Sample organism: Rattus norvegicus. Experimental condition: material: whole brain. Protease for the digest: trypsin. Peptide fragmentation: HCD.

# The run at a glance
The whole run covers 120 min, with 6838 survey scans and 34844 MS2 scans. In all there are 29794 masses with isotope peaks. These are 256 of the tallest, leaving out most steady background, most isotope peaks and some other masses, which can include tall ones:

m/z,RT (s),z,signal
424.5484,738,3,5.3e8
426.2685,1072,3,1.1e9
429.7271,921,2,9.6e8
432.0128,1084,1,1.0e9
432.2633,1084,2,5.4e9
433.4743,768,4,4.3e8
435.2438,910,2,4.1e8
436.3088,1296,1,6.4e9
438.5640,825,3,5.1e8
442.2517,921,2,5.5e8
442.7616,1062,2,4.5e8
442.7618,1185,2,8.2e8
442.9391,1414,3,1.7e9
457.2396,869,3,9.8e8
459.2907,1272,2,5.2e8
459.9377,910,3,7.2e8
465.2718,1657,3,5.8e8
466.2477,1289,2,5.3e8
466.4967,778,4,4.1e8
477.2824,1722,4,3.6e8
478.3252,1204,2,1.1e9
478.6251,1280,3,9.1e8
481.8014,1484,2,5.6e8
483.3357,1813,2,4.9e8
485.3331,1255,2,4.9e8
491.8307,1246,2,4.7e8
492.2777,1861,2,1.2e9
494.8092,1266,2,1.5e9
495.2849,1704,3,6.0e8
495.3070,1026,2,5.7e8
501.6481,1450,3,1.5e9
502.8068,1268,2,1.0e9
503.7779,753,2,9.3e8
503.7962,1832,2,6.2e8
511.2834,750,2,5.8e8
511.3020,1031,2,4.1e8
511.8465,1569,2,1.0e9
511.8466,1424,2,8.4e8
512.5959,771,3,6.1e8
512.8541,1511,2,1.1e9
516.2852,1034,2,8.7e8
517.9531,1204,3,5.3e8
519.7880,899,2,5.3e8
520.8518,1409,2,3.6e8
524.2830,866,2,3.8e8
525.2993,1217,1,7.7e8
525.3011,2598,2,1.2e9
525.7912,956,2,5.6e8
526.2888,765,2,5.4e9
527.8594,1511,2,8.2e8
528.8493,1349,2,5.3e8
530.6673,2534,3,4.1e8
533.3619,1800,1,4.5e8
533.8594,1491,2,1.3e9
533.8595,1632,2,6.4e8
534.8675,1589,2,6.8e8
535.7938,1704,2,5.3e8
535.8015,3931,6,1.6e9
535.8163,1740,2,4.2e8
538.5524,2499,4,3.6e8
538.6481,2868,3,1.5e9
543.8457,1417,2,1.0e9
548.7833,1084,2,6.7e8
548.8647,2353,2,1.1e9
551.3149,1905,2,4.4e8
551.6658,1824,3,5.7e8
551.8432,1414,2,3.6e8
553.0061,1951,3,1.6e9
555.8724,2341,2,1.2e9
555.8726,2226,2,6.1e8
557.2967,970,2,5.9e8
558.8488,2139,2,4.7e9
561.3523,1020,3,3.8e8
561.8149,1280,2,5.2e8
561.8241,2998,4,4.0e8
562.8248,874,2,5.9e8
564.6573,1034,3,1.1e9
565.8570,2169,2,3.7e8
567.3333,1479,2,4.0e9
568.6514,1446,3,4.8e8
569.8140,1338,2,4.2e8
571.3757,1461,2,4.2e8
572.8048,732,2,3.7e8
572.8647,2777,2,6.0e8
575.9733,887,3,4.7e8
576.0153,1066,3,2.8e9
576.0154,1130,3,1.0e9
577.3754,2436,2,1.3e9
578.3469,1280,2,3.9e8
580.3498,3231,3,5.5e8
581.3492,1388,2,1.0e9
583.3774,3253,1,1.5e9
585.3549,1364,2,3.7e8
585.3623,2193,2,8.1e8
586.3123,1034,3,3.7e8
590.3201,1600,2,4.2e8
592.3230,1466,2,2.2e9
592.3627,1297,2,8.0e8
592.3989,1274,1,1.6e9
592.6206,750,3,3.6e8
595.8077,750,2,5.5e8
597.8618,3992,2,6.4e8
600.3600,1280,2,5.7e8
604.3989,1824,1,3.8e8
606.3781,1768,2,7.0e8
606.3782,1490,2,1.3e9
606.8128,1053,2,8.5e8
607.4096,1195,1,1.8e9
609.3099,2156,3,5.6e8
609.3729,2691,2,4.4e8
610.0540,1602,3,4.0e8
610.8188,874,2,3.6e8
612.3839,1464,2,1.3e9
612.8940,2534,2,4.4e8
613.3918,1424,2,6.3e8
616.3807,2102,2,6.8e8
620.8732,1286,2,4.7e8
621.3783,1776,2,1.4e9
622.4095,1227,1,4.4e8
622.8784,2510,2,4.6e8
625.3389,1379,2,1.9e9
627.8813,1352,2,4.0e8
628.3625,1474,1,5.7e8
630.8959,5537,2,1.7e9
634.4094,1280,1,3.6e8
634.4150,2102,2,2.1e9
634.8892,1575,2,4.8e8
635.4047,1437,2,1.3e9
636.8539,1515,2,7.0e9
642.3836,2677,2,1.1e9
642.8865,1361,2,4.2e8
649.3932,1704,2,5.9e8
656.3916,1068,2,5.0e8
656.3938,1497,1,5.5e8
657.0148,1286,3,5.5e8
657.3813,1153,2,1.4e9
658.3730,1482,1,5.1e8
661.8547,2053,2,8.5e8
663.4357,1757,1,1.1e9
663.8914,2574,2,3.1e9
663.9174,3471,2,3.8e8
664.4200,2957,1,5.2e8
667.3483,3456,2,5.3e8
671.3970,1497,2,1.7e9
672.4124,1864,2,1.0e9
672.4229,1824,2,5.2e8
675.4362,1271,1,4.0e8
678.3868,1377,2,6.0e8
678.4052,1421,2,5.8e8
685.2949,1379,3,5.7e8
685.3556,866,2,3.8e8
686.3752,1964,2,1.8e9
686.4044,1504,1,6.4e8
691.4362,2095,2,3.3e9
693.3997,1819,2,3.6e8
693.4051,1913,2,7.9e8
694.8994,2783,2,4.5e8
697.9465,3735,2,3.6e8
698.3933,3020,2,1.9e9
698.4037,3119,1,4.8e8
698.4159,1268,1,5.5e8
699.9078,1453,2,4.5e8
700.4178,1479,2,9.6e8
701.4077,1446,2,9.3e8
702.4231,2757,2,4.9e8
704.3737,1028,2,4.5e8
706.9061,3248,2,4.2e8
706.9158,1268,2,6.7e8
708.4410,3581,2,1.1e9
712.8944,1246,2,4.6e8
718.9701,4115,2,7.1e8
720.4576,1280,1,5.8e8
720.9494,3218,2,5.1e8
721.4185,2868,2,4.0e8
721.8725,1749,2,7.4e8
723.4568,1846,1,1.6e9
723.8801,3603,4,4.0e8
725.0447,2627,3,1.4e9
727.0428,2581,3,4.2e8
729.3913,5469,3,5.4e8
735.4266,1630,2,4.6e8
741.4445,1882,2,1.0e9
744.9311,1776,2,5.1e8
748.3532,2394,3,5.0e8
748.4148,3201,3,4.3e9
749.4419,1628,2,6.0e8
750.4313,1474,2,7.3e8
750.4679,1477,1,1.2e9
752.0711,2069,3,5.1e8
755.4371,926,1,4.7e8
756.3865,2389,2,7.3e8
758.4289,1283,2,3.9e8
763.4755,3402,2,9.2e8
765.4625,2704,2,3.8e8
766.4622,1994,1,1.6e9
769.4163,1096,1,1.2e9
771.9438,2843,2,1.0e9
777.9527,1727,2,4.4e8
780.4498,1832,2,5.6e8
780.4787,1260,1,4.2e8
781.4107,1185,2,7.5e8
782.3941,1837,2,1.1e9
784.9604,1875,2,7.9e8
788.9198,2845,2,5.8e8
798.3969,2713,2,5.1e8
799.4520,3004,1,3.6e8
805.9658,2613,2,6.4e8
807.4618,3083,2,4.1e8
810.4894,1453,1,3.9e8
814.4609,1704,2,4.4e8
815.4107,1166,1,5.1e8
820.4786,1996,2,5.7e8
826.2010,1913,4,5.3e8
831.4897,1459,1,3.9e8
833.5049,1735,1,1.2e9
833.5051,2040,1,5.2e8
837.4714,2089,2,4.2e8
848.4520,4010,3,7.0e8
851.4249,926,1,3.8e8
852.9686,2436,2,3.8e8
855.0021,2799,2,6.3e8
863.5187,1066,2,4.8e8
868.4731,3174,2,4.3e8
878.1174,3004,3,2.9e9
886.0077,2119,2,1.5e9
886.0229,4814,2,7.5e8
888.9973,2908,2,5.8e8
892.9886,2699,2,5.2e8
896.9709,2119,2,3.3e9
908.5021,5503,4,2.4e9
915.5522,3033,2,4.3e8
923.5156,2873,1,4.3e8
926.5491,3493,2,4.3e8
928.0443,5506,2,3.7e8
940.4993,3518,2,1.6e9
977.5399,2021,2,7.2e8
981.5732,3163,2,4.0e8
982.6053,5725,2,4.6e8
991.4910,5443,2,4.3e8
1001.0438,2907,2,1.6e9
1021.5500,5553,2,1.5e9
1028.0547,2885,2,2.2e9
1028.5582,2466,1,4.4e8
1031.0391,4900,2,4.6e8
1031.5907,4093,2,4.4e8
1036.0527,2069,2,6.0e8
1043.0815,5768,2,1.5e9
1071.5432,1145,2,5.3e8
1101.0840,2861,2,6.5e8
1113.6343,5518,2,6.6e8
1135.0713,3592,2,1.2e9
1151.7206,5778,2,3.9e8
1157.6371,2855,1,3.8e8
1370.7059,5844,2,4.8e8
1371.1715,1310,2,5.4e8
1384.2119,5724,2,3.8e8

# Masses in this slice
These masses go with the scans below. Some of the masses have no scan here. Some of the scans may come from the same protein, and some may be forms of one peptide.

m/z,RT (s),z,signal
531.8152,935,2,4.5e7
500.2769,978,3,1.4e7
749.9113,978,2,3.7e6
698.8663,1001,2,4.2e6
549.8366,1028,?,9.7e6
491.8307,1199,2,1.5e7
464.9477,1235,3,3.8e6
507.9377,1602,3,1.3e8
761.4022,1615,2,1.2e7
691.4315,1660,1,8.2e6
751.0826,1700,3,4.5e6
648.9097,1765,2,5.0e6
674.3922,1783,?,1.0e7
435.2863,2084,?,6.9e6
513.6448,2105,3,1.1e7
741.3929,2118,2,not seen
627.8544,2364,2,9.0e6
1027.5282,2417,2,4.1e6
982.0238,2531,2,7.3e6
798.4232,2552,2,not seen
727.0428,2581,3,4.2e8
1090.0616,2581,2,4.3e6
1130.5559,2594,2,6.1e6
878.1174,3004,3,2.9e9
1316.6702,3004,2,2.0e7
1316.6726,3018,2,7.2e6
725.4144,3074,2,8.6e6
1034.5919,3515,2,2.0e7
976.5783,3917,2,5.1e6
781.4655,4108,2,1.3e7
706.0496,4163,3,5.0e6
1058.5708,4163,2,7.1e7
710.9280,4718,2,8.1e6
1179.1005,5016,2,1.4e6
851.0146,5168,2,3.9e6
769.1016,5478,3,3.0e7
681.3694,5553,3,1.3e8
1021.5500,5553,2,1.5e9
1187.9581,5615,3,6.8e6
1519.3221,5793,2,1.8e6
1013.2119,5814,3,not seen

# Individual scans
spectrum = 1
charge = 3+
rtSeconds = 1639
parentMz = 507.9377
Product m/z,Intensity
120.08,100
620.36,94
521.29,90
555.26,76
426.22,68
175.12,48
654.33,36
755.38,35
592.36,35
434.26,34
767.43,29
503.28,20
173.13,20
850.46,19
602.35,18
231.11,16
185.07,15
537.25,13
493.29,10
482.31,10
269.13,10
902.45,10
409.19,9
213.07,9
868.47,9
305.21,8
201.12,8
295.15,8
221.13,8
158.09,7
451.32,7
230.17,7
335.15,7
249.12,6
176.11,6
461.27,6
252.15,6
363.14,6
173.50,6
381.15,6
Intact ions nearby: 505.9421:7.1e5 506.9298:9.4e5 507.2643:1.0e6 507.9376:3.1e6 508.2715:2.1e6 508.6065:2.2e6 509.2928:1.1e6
Interpretation: (tmtpro)-ESVFTVEGGHR 99%
Fragment matches:
175.12 y1
426.22 y4
555.26 y5
654.33 y6
755.38 y7
902.45 y8
434.26 b1
521.29 b2
620.36 b3
767.43 b4
868.47 b5
158.09 y1-NH3
295.15 y2-NH3
409.19 y4-NH3
537.25 y5-H2O
269.13 y5-H2O²⁺
503.28 b2-H2O
602.35 b3-H2O
850.46 b5-H2O
493.29 a2
592.36 a3
173.13 internal TV-CO
201.12 internal TV
221.13 internal FT-CO
231.11 internal FT-H2O
249.12 internal FT
381.15 internal EGGH
120.08 imm(F)
305.21 cleaved tag

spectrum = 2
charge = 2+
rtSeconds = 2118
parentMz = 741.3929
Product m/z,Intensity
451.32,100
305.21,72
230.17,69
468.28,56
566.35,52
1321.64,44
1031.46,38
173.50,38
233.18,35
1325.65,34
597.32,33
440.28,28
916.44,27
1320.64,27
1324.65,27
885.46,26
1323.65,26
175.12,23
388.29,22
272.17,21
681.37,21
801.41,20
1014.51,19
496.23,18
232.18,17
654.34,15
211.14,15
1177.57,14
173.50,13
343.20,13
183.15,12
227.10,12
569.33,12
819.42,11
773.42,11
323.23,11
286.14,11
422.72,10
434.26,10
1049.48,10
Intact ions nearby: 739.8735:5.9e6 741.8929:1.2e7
Interpretation: (tmtpro)-YEGFDDK(tmtpro) 99%
Fragment matches:
451.32 y1
566.35 y2
681.37 y3
885.46 y5
1014.51 y6
468.28 b1
597.32 b2
654.34 b3
801.41 b4
916.44 b5
1031.46 b6
440.28 a1
569.33 a2
773.42 a4
305.21 cleaved tag

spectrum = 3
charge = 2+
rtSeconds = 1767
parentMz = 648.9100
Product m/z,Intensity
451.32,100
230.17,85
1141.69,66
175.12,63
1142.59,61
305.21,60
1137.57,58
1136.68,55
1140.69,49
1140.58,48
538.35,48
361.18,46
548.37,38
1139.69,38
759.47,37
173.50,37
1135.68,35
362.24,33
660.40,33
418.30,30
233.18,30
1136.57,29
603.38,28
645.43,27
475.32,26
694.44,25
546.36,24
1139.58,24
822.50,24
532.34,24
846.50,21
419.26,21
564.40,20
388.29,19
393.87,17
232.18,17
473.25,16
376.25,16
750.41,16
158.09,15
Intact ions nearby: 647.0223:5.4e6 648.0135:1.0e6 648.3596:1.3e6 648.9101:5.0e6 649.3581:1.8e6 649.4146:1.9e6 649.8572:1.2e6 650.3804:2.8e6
Interpretation: (tmtpro)-GLGAGVSK(tmtpro) 99%
Fragment matches:
451.32 y1
538.35 y2
694.44 y4
822.50 y6
362.24 b1
475.32 b2
532.34 b3
603.38 b4
660.40 b5
759.47 b6
846.50 b7
305.21 cleaved tag

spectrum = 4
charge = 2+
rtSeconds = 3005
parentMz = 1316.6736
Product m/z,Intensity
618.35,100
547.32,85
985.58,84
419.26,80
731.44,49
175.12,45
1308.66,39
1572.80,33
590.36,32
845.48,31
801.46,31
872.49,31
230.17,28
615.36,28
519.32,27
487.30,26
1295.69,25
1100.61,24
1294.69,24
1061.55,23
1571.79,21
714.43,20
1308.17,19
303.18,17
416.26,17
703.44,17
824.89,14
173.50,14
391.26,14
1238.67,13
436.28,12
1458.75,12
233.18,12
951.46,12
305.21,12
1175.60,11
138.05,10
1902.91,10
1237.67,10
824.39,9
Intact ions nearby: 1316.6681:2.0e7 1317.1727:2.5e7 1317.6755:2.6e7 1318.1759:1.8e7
Interpretation: (tmtpro)-NQALNTDNYGHDLASVQALQR 99%
Fragment matches:
175.12 y1
303.18 y2
416.26 y3
487.30 y4
615.36 y5
714.43 y6
801.46 y7
872.49 y8
985.58 y9
1100.61 y10
1237.67 y11
1294.69 y12
1571.79 y14
951.46 y17²⁺
419.26 b1
547.32 b2
618.35 b3
731.44 b4
845.48 b5
1061.55 b7
1175.60 b8
824.39 b12²⁺
391.26 a1
519.32 a2
590.36 a3
703.44 a4
1308.17 precursor-NH3²⁺
305.21 cleaved tag
824.89 b12²⁺ iso1
1238.67 y11 iso1
1295.69 y12 iso1
1308.66 precursor-NH3²⁺ iso1
1572.80 y14 iso1

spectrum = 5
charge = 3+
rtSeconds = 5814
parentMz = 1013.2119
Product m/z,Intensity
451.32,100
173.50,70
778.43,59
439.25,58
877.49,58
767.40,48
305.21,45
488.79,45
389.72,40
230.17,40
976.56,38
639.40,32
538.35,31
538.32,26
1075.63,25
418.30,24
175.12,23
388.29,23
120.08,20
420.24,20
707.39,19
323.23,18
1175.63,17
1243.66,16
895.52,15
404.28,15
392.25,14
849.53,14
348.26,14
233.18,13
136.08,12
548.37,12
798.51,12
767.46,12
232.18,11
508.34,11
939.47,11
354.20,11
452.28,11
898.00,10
Interpretation: (tmtpro)-DSTVAVVVYDITNLNSFQQTSK(tmtpro) 99%
Fragment matches:
451.32 y1
538.35 y2
639.40 y3
767.46 y4
895.52 y5
1243.66 y8
420.24 b1
707.39 b4
778.43 b5
877.49 b6
976.56 b7
1075.63 b8
392.25 a1
120.08 imm(F)
136.08 imm(Y)
305.21 cleaved tag

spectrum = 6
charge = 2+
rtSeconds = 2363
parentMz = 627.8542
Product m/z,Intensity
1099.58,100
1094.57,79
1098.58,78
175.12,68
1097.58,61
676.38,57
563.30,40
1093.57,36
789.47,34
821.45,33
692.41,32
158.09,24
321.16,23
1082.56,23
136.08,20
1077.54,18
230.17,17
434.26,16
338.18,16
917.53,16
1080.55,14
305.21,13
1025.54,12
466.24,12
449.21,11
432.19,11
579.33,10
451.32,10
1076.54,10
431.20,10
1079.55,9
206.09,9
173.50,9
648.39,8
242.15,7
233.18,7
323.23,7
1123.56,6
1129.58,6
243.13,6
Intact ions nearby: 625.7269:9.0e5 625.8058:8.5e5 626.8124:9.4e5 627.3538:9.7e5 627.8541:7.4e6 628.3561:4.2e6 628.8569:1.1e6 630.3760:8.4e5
Interpretation: (tmtpro)-EELLQYR 99%
Fragment matches:
175.12 y1
338.18 y2
466.24 y3
579.33 y4
692.41 y5
821.45 y6
434.26 b1
563.30 b2
676.38 b3
789.47 b4
917.53 b5
158.09 y1-NH3
321.16 y2-NH3
449.21 y3-NH3
648.39 a3
242.15 internal LQ
243.13 internal EL
136.08 imm(Y)
305.21 cleaved tag

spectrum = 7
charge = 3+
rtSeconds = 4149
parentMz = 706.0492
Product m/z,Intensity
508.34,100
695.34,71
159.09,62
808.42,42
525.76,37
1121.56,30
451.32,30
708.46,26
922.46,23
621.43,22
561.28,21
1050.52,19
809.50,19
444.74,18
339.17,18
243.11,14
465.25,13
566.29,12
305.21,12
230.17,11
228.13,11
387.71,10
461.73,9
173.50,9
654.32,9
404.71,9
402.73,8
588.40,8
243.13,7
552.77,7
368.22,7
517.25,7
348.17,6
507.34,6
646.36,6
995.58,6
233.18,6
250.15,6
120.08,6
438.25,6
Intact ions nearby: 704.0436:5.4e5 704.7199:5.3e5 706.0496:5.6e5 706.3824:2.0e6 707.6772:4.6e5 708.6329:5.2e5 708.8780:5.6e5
Interpretation: (tmtpro)-C(cam)TELNQAWTSLGK(tmtpro) 99%
Fragment matches:
451.32 y1
508.34 y2
621.43 y3
708.46 y4
809.50 y5
995.58 y6
465.25 b1
566.29 b2
695.34 b3
808.42 b4
922.46 b5
1050.52 b6
1121.56 b7
228.13 internal LN
243.11 internal NQ
243.13 internal EL
159.09 imm(W)
305.21 cleaved tag

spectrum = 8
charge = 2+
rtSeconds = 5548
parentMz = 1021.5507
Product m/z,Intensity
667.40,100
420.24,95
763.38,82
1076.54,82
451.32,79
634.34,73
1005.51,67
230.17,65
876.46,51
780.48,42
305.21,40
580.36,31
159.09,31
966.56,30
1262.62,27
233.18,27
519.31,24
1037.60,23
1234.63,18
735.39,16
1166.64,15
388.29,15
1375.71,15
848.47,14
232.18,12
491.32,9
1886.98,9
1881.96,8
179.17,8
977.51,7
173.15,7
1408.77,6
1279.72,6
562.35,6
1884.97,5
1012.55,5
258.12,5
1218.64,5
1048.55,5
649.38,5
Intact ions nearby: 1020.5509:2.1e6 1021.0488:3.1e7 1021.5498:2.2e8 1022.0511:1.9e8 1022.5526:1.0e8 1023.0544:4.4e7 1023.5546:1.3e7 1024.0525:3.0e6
Interpretation: (tmtpro)-DVDEIEAWISEK(tmtpro) 99%
Fragment matches:
451.32 y1
580.36 y2
667.40 y3
780.48 y4
966.56 y5
1037.60 y6
1166.64 y7
1279.72 y8
1408.77 y9
420.24 b1
519.31 b2
634.34 b3
763.38 b4
876.46 b5
1005.51 b6
1076.54 b7
1262.62 b8
1375.71 b9
562.35 y2-H2O
649.38 y3-H2O
491.32 a2
735.39 a4
848.47 a5
977.51 a6
1048.55 a7
1234.63 a8
1012.55 precursor-H2O²⁺
258.12 internal AW
159.09 imm(W)
305.21 cleaved tag

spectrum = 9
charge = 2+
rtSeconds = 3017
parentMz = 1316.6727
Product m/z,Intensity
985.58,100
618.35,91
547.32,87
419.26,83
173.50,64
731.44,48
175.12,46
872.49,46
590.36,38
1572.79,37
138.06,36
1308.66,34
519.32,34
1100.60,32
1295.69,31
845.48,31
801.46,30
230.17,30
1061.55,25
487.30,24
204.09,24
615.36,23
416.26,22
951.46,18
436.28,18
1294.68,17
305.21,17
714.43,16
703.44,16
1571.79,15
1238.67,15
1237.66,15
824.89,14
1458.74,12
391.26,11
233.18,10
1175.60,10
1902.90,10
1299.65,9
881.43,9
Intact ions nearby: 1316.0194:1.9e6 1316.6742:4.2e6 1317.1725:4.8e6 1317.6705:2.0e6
Same precursor as scan 4 and at about the same time. The peaks in common include that scan's y7, y8, y9, y10, y11, y12, y14 and y17²⁺.
Interpretation: (tmtpro)-NQALNTDNYGHDLASVQALQR 99%
Fragment matches:
175.12 y1
416.26 y3
487.30 y4
615.36 y5
714.43 y6
801.46 y7
872.49 y8
985.58 y9
1100.60 y10
1237.66 y11
1294.68 y12
1571.79 y14
951.46 y17²⁺
419.26 b1
547.32 b2
618.35 b3
731.44 b4
845.48 b5
1061.55 b7
1175.60 b8
391.26 a1
519.32 a2
590.36 a3
703.44 a4
305.21 cleaved tag
1238.67 y11 iso1

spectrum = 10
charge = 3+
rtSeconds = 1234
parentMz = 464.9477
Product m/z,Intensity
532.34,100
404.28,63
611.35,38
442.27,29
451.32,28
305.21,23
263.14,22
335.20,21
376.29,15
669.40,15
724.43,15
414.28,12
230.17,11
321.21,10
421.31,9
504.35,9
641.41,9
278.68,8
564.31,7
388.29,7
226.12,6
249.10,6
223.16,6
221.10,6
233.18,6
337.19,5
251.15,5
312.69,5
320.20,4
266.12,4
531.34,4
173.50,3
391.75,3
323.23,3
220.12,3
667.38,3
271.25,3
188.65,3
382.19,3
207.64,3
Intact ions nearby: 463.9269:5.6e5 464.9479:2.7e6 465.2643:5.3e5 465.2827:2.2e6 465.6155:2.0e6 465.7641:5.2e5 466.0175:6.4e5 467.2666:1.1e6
Interpretation: (tmtpro)-GIGHLC(cam)K(tmtpro) 95%
Fragment matches:
451.32 y1
611.35 y2
724.43 y3
532.34 b3
669.40 b4
335.20 b4²⁺
391.75 b5²⁺
504.35 a3
641.41 a4
223.16 internal HL-CO
251.15 internal HL
305.21 cleaved tag

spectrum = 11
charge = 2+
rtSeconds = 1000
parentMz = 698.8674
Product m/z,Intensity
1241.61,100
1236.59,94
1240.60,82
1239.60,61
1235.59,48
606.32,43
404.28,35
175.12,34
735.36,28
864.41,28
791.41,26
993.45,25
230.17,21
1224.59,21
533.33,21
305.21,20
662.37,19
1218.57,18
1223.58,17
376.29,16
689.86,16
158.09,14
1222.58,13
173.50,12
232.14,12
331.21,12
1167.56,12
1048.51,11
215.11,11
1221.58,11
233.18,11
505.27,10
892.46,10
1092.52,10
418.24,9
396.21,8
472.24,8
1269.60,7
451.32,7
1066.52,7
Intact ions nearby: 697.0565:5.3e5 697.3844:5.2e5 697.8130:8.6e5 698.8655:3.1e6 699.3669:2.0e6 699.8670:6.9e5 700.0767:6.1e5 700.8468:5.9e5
Interpretation: (tmtpro)-VEEETSSVGR 99%
Fragment matches:
175.12 y1
232.14 y2
331.21 y3
418.24 y4
505.27 y5
606.32 y6
735.36 y7
864.41 y8
993.45 y9
404.28 b1
533.33 b2
662.37 b3
791.41 b4
892.46 b5
1066.52 b7
158.09 y1-NH3
215.11 y2-NH3
1048.51 b7-H2O
376.29 a1
689.86 precursor-H2O²⁺
305.21 cleaved tag

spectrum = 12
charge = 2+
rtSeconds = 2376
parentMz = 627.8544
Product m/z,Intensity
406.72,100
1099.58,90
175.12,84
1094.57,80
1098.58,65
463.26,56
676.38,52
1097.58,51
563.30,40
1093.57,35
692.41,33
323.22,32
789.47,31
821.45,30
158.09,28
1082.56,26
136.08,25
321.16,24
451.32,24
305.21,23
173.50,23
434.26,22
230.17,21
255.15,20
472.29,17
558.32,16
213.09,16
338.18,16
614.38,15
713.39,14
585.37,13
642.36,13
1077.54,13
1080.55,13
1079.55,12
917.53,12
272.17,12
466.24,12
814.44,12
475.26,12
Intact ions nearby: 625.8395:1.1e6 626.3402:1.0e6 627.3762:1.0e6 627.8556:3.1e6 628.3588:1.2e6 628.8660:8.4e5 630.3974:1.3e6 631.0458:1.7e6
Same precursor as scan 6 and at about the same time. Recurring here: scan 6's b3, b4, b5, y1, y2, y3, y5 and y6.
Interpretation: (tmtpro)-EELLQYR 99%
Fragment matches:
175.12 y1
338.18 y2
466.24 y3
692.41 y5
821.45 y6
434.26 b1
563.30 b2
676.38 b3
789.47 b4
917.53 b5
158.09 y1-NH3
321.16 y2-NH3
136.08 imm(Y)
305.21 cleaved tag

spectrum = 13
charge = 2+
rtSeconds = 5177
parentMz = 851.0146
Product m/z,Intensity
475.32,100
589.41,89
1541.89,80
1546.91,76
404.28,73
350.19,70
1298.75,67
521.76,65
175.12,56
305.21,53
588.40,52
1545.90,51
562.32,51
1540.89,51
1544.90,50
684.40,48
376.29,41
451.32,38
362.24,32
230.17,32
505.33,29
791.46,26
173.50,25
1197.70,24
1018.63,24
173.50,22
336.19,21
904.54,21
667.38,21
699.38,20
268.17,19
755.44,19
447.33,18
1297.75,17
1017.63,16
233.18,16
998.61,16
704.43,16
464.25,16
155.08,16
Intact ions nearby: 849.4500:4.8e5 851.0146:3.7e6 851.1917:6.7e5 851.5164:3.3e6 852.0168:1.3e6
Interpretation: (tmtpro)-VTAQSIIPGILER 99%
Fragment matches:
175.12 y1
684.40 y6
1297.75 y12
404.28 b1
505.33 b2
704.43 b4
791.46 b5
904.54 b6
1017.63 b7
667.38 y6-NH3
376.29 a1
268.17 internal IPG
305.21 cleaved tag

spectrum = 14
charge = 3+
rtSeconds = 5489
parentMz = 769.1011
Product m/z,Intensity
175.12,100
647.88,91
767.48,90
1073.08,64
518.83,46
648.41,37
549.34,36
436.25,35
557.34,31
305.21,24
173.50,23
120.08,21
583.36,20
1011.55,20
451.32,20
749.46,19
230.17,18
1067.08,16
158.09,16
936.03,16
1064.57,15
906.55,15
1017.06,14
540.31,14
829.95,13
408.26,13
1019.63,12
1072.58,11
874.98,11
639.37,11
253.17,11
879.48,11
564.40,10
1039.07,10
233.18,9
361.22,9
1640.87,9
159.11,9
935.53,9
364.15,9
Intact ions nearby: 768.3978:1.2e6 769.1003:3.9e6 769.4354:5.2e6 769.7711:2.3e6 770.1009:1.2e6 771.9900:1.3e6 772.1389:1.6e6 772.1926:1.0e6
Interpretation: (tmtpro)-MLVTFDEELRPLPVSVR 99%
Fragment matches:
175.12 y1
361.22 y3
557.34 y5
767.48 y7
518.83 y9²⁺
583.36 y10²⁺
647.88 y11²⁺
935.53 y16²⁺
436.25 b1
549.34 b2
648.41 b3
749.46 b4
1011.55 b6
874.98 b12²⁺
158.09 y1-NH3
540.31 y5-NH3
906.55 y8-NH3
1019.63 y9-NH3
1640.87 y14-NH3
408.26 a1
364.15 internal TFD
120.08 imm(F)
305.21 cleaved tag
936.03 y16²⁺ iso1

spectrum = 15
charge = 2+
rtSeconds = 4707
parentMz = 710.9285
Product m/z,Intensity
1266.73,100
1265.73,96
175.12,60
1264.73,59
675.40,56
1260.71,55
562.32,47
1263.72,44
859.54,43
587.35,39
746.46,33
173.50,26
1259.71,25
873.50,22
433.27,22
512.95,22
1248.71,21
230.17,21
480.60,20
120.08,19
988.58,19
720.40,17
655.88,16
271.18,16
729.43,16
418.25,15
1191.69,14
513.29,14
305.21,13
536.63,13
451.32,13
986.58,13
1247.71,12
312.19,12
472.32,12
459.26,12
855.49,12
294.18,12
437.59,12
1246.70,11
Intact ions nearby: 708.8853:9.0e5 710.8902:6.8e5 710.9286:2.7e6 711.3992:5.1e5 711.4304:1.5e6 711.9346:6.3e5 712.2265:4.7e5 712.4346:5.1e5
Interpretation: (tmtpro)-QELPTLFLR 99%
Fragment matches:
175.12 y1
746.46 y6
859.54 y7
988.58 y8
433.27 b1
562.32 b2
675.40 b3
873.50 b5
986.58 b6
271.18 y2-NH3
418.25 y3-NH3
729.43 y6-NH3
855.49 b5-H2O
294.18 internal LPT-H2O
312.19 internal LPT
459.26 internal PTLF
120.08 imm(F)
305.21 cleaved tag

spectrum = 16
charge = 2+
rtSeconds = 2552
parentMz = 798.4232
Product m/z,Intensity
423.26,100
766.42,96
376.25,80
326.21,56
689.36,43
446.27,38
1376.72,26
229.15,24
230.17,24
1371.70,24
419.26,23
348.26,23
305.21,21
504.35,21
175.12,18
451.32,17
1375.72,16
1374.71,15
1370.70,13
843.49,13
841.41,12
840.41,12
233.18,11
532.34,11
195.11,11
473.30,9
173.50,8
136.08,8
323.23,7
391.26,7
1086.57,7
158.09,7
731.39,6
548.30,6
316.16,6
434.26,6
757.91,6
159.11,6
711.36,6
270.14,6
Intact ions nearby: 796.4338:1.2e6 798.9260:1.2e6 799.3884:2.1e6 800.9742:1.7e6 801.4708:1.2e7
Interpretation: (tmtpro)-NIM(ox)LDQDITGR 99%
Fragment matches:
175.12 y1
446.27 y4
689.36 y6
419.26 b1
532.34 b2
158.09 y1-NH3
316.16 y3-NH3
843.49 b5-CH4SO
1086.57 b7-CH4SO
391.26 a1
504.35 a2
766.42 precursor-CH4SO²⁺
305.21 cleaved tag

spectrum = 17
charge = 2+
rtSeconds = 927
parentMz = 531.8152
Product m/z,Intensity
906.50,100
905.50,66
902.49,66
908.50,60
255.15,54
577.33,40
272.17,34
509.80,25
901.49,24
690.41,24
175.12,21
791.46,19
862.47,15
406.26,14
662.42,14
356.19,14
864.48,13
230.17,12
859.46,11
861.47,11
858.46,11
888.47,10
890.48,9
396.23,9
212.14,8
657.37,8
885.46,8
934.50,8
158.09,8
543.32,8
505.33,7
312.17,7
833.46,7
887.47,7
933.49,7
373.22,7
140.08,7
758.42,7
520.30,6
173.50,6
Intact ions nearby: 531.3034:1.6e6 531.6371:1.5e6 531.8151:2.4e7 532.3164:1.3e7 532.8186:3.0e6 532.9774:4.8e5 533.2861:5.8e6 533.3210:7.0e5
Interpretation: (tmtpro)-TNGITPR 99%
Fragment matches:
175.12 y1
272.17 y2
373.22 y3
543.32 y5
657.37 y6
406.26 b1
520.30 b2
577.33 b3
690.41 b4
791.46 b5
158.09 y1-NH3
255.15 y2-NH3
356.19 y3-NH3
662.42 a4

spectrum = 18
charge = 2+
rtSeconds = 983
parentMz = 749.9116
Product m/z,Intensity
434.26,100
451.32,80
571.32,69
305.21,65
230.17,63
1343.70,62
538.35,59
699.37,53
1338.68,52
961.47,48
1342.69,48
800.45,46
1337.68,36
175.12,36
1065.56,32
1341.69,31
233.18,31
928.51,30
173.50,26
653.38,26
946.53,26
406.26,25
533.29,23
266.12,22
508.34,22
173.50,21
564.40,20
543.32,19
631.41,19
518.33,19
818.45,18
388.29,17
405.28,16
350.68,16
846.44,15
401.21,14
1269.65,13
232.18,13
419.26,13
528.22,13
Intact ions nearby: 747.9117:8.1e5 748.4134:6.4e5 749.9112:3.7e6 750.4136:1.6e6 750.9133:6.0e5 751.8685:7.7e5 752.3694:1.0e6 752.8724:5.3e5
Interpretation: (tmtpro)-EHQFDSK(tmtpro) 99%
Fragment matches:
451.32 y1
538.35 y2
653.38 y3
800.45 y4
928.51 y5
1065.56 y6
533.29 y6²⁺
434.26 b1
571.32 b2
699.37 b3
846.44 b4
961.47 b5
406.26 a1
543.32 a2
818.45 a4
266.12 internal HQ
528.22 internal HQFD
305.21 cleaved tag

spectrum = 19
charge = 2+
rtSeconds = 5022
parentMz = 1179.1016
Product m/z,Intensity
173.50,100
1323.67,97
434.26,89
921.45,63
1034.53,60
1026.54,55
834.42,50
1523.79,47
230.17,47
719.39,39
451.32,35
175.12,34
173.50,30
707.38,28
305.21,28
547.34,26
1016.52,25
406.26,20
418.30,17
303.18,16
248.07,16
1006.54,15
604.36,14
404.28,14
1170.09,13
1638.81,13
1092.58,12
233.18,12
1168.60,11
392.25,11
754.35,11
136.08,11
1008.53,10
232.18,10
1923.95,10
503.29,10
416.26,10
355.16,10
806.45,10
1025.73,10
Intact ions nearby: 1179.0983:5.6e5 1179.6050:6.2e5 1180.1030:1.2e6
Interpretation: (tmtpro)-ELGDDSLPAEGYVGFSLGAR 99%
Fragment matches:
175.12 y1
303.18 y3
416.26 y4
503.29 y5
707.38 y7
806.45 y8
1026.54 y10
1323.67 y13
1523.79 y15
1638.81 y16
1923.95 y19
434.26 b1
547.34 b2
604.36 b3
719.39 b4
834.42 b5
921.45 b6
1034.53 b7
1008.53 y10-H2O
1016.52 b7-H2O
406.26 a1
1006.54 a7
1170.09 precursor-H2O²⁺
355.16 internal PAEG
136.08 imm(Y)
305.21 cleaved tag

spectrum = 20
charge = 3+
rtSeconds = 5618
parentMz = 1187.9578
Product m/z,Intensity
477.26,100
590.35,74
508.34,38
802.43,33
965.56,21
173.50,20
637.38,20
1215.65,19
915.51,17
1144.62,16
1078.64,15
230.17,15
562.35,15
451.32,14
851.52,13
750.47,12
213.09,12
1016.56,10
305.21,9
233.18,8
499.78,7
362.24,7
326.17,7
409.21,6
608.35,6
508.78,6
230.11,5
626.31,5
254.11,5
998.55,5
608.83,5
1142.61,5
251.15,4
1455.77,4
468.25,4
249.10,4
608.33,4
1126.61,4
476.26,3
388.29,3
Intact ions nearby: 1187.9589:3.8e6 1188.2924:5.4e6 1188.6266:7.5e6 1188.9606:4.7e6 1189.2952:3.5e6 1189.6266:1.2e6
Interpretation: (tmtpro)-GDIPDLTQAPSSLM(ox)ETLEQHLNTLEGK(tmtpro) 99%
Fragment matches:
451.32 y1
508.34 y2
637.38 y3
750.47 y4
851.52 y5
965.56 y6
1078.64 y7
608.35 y8²⁺
362.24 b1
477.26 b2
590.35 b3
802.43 b5
915.51 b6
1016.56 b7
1144.62 b8
1215.65 b9
1455.77 y10-NH3
998.55 b7-H2O
1126.61 b8-H2O
562.35 a3
213.09 internal PD
230.11 internal TQ
251.15 internal HL
326.17 internal DIP
626.31 internal PDLTQA
305.21 cleaved tag

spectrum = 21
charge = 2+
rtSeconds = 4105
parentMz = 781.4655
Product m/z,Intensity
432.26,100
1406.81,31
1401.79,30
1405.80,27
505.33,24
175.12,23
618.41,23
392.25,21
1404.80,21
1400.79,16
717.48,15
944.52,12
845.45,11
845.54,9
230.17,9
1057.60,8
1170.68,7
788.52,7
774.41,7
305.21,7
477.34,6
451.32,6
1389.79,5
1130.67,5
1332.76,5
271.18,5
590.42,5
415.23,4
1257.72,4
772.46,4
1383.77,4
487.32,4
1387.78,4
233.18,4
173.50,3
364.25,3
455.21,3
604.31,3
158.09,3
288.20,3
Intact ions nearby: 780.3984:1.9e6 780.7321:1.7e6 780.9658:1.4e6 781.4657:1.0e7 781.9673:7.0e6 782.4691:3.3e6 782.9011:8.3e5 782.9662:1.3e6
Interpretation: (tmtpro)-SLIVAGLGDGSIR 99%
Fragment matches:
175.12 y1
288.20 y2
432.26 y4
604.31 y6
774.41 y8
845.45 y9
944.52 y10
1057.60 y11
1170.68 y12
392.25 b1
505.33 b2
618.41 b3
717.48 b4
788.52 b5
845.54 b6
1130.67 b9
158.09 y1-NH3
271.18 y2-NH3
415.23 y4-NH3
487.32 b2-H2O
364.25 a1
477.34 a2
590.42 a3
772.46 precursor-H2O²⁺
305.21 cleaved tag

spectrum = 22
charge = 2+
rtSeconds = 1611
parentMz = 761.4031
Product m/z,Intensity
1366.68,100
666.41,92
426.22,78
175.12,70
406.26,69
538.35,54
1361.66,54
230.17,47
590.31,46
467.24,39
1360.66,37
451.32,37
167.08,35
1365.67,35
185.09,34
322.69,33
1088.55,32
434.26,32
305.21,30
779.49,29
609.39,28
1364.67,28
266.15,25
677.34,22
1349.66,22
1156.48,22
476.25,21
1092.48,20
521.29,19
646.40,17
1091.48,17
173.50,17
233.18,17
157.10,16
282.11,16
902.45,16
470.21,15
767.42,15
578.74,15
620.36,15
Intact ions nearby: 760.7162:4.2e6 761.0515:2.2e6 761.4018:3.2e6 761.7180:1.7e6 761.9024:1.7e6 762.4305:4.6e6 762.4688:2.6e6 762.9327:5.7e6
Same neutral mass as scan 1, in a different charge state and at about the same time. Recurring here: that scan's b1, b2, b3, b4, y1, y4 and y8.
Interpretation: (tmtpro)-ESVFTVEGGHR 99%
Fragment matches:
175.12 y1
426.22 y4
902.45 y8
1088.55 y10
434.26 b1
521.29 b2
620.36 b3
767.42 b4
406.26 a1
305.21 cleaved tag

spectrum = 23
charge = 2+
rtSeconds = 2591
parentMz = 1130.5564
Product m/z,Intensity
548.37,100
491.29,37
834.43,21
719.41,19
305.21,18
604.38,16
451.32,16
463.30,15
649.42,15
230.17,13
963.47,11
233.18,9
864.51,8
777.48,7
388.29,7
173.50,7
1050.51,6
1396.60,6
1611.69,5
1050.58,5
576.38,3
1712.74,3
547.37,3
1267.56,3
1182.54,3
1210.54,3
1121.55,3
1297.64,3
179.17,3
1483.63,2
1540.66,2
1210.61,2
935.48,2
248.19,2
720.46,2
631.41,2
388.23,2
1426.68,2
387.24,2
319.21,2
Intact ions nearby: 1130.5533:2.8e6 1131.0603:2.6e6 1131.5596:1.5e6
Interpretation: (tmtpro)-WIDDESC(cam)GESGATPK(tmtpro) 99%
Fragment matches:
451.32 y1
548.37 y2
649.42 y3
720.46 y4
777.48 y5
864.51 y6
1050.58 y8
1210.61 y9
1297.64 y10
1426.68 y11
491.29 b1
604.38 b2
719.41 b3
834.43 b4
963.47 b5
1050.51 b6
1210.54 b7
1267.56 b8
1396.60 b9
1483.63 b10
1540.66 b11
1611.69 b12
1712.74 b13
631.41 y3-H2O
463.30 a1
576.38 a2
935.48 a5
1182.54 a7
1121.55 precursor-H2O²⁺
305.21 cleaved tag

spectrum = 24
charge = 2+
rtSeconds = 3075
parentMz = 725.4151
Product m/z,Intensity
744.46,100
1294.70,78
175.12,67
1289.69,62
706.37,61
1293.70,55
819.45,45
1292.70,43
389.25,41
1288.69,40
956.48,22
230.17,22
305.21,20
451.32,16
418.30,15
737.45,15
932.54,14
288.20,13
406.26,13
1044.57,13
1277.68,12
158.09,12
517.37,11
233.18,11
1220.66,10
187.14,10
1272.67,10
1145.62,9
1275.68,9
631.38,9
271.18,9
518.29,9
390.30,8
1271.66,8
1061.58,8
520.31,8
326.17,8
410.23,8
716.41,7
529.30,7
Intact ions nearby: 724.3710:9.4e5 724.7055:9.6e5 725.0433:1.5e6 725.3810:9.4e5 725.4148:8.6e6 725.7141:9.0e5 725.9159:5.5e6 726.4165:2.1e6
Interpretation: (tmtpro)-TNADIIETLR 99%
Fragment matches:
175.12 y1
288.20 y2
389.25 y3
518.29 y4
631.38 y5
744.46 y6
1044.57 y9
406.26 b1
520.31 b2
706.37 b4
819.45 b5
932.54 b6
1061.58 b7
158.09 y1-NH3
271.18 y2-NH3
716.41 precursor-H2O²⁺
305.21 cleaved tag

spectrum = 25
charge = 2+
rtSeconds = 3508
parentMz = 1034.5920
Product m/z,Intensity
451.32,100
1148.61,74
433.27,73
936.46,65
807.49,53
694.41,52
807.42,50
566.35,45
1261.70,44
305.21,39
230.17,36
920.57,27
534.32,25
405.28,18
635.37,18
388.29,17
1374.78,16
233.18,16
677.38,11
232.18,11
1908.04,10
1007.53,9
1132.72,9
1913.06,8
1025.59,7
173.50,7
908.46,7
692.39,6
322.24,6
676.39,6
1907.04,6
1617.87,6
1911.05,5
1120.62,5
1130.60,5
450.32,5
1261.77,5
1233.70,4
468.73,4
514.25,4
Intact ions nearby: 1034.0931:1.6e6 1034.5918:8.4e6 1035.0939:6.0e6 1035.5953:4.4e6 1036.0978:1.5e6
Interpretation: (tmtpro)-QTTGDEVLIIQDK(tmtpro) 99%
Fragment matches:
451.32 y1
566.35 y2
694.41 y3
807.49 y4
920.57 y5
1132.72 y7
1261.77 y8
433.27 b1
534.32 b2
635.37 b3
692.39 b4
807.42 b5
936.46 b6
1148.61 b8
1261.70 b9
1374.78 b10
1617.87 b12
676.39 y3-H2O
677.38 y3-NH3
1130.60 b8-H2O
405.28 a1
908.46 a6
1120.62 a8
1233.70 a9
1025.59 precursor-H2O²⁺
305.21 cleaved tag

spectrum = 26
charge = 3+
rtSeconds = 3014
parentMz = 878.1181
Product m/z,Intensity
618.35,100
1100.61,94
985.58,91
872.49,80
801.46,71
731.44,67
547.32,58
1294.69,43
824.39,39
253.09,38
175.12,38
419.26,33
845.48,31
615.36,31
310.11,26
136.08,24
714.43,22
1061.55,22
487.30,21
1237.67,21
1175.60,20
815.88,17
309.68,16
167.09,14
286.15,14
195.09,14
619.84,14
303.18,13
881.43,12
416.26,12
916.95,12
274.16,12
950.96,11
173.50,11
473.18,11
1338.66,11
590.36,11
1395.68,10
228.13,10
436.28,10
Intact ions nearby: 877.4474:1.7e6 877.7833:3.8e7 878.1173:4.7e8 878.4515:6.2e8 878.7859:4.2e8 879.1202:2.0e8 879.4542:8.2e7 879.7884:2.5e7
The same neutral mass as scan 4, in a different charge state and at about the same time. The peaks in common include scan 4's y5, y6, y7, y8, y9, y10, y11 and y12.
Interpretation: (tmtpro)-NQALNTDNYGHDLASVQALQR 99%
Fragment matches:
175.12 y1
303.18 y2
416.26 y3
487.30 y4
615.36 y5
714.43 y6
801.46 y7
872.49 y8
985.58 y9
1100.61 y10
1237.67 y11
1294.69 y12
419.26 b1
547.32 b2
618.35 b3
731.44 b4
845.48 b5
1061.55 b7
1175.60 b8
1338.66 b9
1395.68 b10
824.39 b12²⁺
286.15 y2-NH3
815.88 b12-NH3²⁺
950.96 b15-H2O²⁺
590.36 a3
167.09 internal GH-CO
195.09 internal GH
228.13 internal LN
253.09 internal HD
310.11 internal GHD
473.18 internal YGHD
136.08 imm(Y)

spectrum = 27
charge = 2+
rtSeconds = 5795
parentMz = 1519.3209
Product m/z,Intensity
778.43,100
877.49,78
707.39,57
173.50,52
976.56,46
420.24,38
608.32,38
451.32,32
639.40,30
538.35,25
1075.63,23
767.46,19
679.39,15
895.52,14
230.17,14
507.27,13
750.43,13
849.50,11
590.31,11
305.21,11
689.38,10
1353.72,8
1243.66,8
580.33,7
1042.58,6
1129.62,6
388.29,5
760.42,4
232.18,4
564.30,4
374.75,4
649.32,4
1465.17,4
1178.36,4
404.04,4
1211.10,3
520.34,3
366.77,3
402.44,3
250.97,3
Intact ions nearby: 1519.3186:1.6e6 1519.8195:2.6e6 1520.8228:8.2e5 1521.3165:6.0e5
The same neutral mass as scan 5, at another charge and at about the same time. Shared peaks include that scan's b7, b8, y1, y2, y3, y4, y5 and y8.
Interpretation: (tmtpro)-DSTVAVVVYDITNLNSFQQTSK(tmtpro) 99%
Fragment matches:
451.32 y1
538.35 y2
639.40 y3
767.46 y4
895.52 y5
1042.58 y6
1129.62 y7
1243.66 y8
420.24 b1
507.27 b2
608.32 b3
707.39 b4
778.43 b5
877.49 b6
976.56 b7
1075.63 b8
1353.72 b10
520.34 y2-H2O
750.43 y4-NH3
590.31 b3-H2O
689.38 b4-H2O
760.42 b5-H2O
580.33 a3
679.39 a4
849.50 a6
305.21 cleaved tag

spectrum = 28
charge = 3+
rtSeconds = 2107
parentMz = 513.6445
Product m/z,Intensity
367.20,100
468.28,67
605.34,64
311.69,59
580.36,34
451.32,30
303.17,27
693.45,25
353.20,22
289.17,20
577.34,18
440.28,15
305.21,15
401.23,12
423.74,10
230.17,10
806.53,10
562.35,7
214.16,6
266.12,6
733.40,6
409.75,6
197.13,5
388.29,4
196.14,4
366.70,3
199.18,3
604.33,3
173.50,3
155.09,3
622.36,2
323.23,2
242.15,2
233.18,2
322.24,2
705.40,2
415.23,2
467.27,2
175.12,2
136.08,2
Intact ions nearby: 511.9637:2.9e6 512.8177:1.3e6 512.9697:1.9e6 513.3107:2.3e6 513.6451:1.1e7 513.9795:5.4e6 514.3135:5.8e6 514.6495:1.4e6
Interpretation: (tmtpro)-YHQLLEK(tmtpro) 99%
Fragment matches:
451.32 y1
580.36 y2
693.45 y3
806.53 y4
468.28 b1
605.34 b2
303.17 b2²⁺
733.40 b3
367.20 b3²⁺
423.74 b4²⁺
562.35 y2-H2O
415.23 b4-NH3²⁺
440.28 a1
577.34 a2
705.40 a3
214.16 internal QL-CO
242.15 internal QL
266.12 internal HQ
136.08 imm(Y)
305.21 cleaved tag

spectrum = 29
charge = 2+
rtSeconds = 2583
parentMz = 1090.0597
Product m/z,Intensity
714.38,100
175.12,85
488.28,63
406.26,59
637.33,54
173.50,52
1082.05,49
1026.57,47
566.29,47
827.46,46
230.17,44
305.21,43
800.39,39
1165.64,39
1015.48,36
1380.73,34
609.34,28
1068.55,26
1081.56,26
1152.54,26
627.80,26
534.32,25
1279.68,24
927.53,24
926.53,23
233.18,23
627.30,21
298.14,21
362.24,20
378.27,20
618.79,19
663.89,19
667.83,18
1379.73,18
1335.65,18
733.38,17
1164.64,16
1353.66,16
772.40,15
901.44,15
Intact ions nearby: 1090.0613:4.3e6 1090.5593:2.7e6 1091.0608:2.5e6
Interpretation: (tmtpro)-TC(cam)AYTNHTVLPEALER 99%
Fragment matches:
175.12 y1
488.28 y4
714.38 y6
827.46 y7
926.53 y8
1164.64 y10
1379.73 y12
406.26 b1
566.29 b2
637.33 b3
800.39 b4
901.44 b5
1015.48 b6
1152.54 b7
627.30 b8²⁺
733.38 b10²⁺
667.83 b9-H2O²⁺
378.27 a1
609.34 a3
772.40 a4
1081.56 precursor-NH3²⁺
298.14 internal PEA
305.21 cleaved tag
627.80 b8²⁺ iso1
927.53 y8 iso1
1082.05 precursor-NH3²⁺ iso1

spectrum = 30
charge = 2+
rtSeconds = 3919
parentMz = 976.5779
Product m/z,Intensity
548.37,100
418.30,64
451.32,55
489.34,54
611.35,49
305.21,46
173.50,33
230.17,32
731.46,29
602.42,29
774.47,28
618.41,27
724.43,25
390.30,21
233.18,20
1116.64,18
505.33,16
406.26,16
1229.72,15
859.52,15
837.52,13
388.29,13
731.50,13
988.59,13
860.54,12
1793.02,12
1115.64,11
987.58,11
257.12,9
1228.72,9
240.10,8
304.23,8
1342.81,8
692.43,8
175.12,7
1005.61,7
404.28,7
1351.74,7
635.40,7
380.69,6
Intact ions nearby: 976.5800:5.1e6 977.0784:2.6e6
Interpretation: (tmtpro)-LALEQQQLIC(cam)K(tmtpro) 99%
Fragment matches:
451.32 y1
611.35 y2
724.43 y3
837.52 y4
418.30 b1
489.34 b2
602.42 b3
731.46 b4
859.52 b5
987.58 b6
1115.64 b7
1228.72 b8
390.30 a1
257.12 internal QQ
305.21 cleaved tag
988.59 b6 iso1
Likely co-fragmented peptide: (tmtpro)-TVIIEQSWGSPK(tmtpro) (2+), giving b2 505.33, y2 548.37, b3 618.41, y3 635.40, y4 692.43, b4 731.50, b5 860.54

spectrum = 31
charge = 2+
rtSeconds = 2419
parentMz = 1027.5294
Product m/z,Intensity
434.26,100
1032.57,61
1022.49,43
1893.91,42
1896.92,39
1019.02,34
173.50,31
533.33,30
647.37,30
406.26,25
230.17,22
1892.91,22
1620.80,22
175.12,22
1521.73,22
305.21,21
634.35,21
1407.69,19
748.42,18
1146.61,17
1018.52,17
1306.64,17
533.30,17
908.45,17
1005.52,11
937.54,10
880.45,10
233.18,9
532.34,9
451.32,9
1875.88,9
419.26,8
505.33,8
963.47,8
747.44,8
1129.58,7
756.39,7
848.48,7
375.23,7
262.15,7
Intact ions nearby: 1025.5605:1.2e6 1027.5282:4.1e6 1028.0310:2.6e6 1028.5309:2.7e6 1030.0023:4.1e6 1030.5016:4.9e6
Interpretation: (tmtpro)-EVNTC(cam)NPSTITGTLSR 99%
Fragment matches:
175.12 y1
262.15 y2
375.23 y3
533.30 y5
634.35 y6
747.44 y7
848.48 y8
1032.57 y10
1146.61 y11
1306.64 y12
1407.69 y13
1620.80 y15
434.26 b1
533.33 b2
647.37 b3
748.42 b4
908.45 b5
1022.49 b6
1129.58 y11-NH3
406.26 a1
505.33 a2
880.45 a5
1018.52 precursor-H2O²⁺
1019.02 precursor-NH3²⁺
305.21 cleaved tag

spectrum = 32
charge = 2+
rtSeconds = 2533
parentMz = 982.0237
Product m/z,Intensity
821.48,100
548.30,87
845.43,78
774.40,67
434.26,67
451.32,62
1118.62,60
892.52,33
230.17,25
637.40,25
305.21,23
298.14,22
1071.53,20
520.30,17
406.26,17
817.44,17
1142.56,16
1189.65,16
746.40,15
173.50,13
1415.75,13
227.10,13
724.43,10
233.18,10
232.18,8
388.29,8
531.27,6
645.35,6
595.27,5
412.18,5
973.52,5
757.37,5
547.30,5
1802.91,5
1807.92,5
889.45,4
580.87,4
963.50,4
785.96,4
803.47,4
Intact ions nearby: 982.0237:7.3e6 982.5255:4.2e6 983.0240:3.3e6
Interpretation: (tmtpro)-ENPEAPEAPSWK(tmtpro) 99%
Fragment matches:
451.32 y1
637.40 y2
724.43 y3
821.48 y4
892.52 y5
1118.62 y7
1189.65 y8
1415.75 y10
434.26 b1
548.30 b2
645.35 b3
774.40 b4
845.43 b5
1071.53 b7
1142.56 b8
803.47 y4-H2O
531.27 b2-NH3
757.37 b4-NH3
406.26 a1
520.30 a2
746.40 a4
817.44 a5
973.52 precursor-NH3²⁺
227.10 internal PE
298.14 internal PEA
412.18 internal NPEA
595.27 internal PEAPEA
305.21 cleaved tag

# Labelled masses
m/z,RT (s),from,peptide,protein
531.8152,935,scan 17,(tmtpro)-TNGITPR,Pygb (or a close relative)
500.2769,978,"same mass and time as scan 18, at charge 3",(tmtpro)-EHQFDSK(tmtpro),Ank3
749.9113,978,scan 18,(tmtpro)-EHQFDSK(tmtpro),Ank3
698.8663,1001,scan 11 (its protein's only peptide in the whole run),(tmtpro)-VEEETSSVGR,Azi2 (rests on one peptide)
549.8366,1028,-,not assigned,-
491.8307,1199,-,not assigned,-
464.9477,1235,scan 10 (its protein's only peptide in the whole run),(tmtpro)-GIGHLC(cam)K(tmtpro),Sds (rests on one peptide)
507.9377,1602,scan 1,(tmtpro)-ESVFTVEGGHR,Phb2
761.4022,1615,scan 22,(tmtpro)-ESVFTVEGGHR,Phb2
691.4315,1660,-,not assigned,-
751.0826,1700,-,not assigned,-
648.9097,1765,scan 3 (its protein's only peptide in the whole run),(tmtpro)-GLGAGVSK(tmtpro),Arap1 (rests on one peptide)
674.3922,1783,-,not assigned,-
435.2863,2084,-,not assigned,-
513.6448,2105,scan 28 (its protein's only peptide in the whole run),(tmtpro)-YHQLLEK(tmtpro),Mars1 (rests on one peptide)
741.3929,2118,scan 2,(tmtpro)-YEGFDDK(tmtpro),Atg2b
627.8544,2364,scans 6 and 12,(tmtpro)-EELLQYR,Dst
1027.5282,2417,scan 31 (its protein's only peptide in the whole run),(tmtpro)-EVNTC(cam)NPSTITGTLSR,Adgrb2 (rests on one peptide)
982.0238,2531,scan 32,(tmtpro)-ENPEAPEAPSWK(tmtpro),Dst
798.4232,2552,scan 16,(tmtpro)-NIM(ox)LDQDITGR,Dst
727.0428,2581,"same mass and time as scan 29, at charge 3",(tmtpro)-TC(cam)AYTNHTVLPEALER,Pygb (or a close relative)
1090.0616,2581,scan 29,(tmtpro)-TC(cam)AYTNHTVLPEALER,Pygb (or a close relative)
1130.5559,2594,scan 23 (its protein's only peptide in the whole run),(tmtpro)-WIDDESC(cam)GESGATPK(tmtpro),Amz2 (rests on one peptide)
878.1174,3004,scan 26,(tmtpro)-NQALNTDNYGHDLASVQALQR,Sptan1
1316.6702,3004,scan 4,(tmtpro)-NQALNTDNYGHDLASVQALQR,Sptan1
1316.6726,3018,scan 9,(tmtpro)-NQALNTDNYGHDLASVQALQR,Sptan1
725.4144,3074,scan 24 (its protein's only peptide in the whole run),(tmtpro)-TNADIIETLR,Mef2d (rests on one peptide)
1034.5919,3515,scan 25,(tmtpro)-QTTGDEVLIIQDK(tmtpro),Dst
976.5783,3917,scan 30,(tmtpro)-LALEQQQLIC(cam)K(tmtpro),Cherp
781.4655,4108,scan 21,(tmtpro)-SLIVAGLGDGSIR,Rptor
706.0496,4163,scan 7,(tmtpro)-C(cam)TELNQAWTSLGK(tmtpro),Sptan1
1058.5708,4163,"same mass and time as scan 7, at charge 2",(tmtpro)-C(cam)TELNQAWTSLGK(tmtpro),Sptan1
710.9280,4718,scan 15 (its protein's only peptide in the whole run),(tmtpro)-QELPTLFLR,Uncharacterized protein C6orf136 homolog (Q6MG12) (rests on one peptide)
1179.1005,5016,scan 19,(tmtpro)-ELGDDSLPAEGYVGFSLGAR,Ank3
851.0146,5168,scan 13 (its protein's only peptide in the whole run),(tmtpro)-VTAQSIIPGILER,Cluh (rests on one peptide)
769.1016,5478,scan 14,(tmtpro)-MLVTFDEELRPLPVSVR,Psmd2
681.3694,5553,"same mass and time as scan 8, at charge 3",(tmtpro)-DVDEIEAWISEK(tmtpro),Sptan1
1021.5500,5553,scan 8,(tmtpro)-DVDEIEAWISEK(tmtpro),Sptan1
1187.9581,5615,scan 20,(tmtpro)-GDIPDLTQAPSSLM(ox)ETLEQHLNTLEGK(tmtpro),Snap91
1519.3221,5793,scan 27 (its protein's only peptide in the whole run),(tmtpro)-DSTVAVVVYDITNLNSFQQTSK(tmtpro),Rab6b (rests on one peptide)
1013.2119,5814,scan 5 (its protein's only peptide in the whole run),(tmtpro)-DSTVAVVVYDITNLNSFQQTSK(tmtpro),Rab6b (rests on one peptide)

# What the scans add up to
- Scans 4, 7, 8, 9 and 26: 3 peptides of Spectrin alpha chain, non-erythrocytic 1 (Sptan1, P16086). These scans cover residues 1253-1273, 1314-1326 and 1559-1570 of its 2472 residues.
- Scans 6, 12, 16, 25 and 32: 4 peptides of Dystonin (Dst, A0A8I5ZQD4). These scans cover residues 1032-1038, 4293-4303, 4678-4689 and 5773-5785 of its 7701 residues.
- Scans 17 and 29: 2 peptides of Glycogen phosphorylase, brain form (Pygb, P53534). These scans cover residues 372-387 and 484-490 of its 838 residues. Each could also come from a close relative.
- Scans 18 and 19: 2 peptides of Ankyrin-3 (Ank3, O70511). These scans cover residues 899-918 and 1098-1104 of its 2622 residues.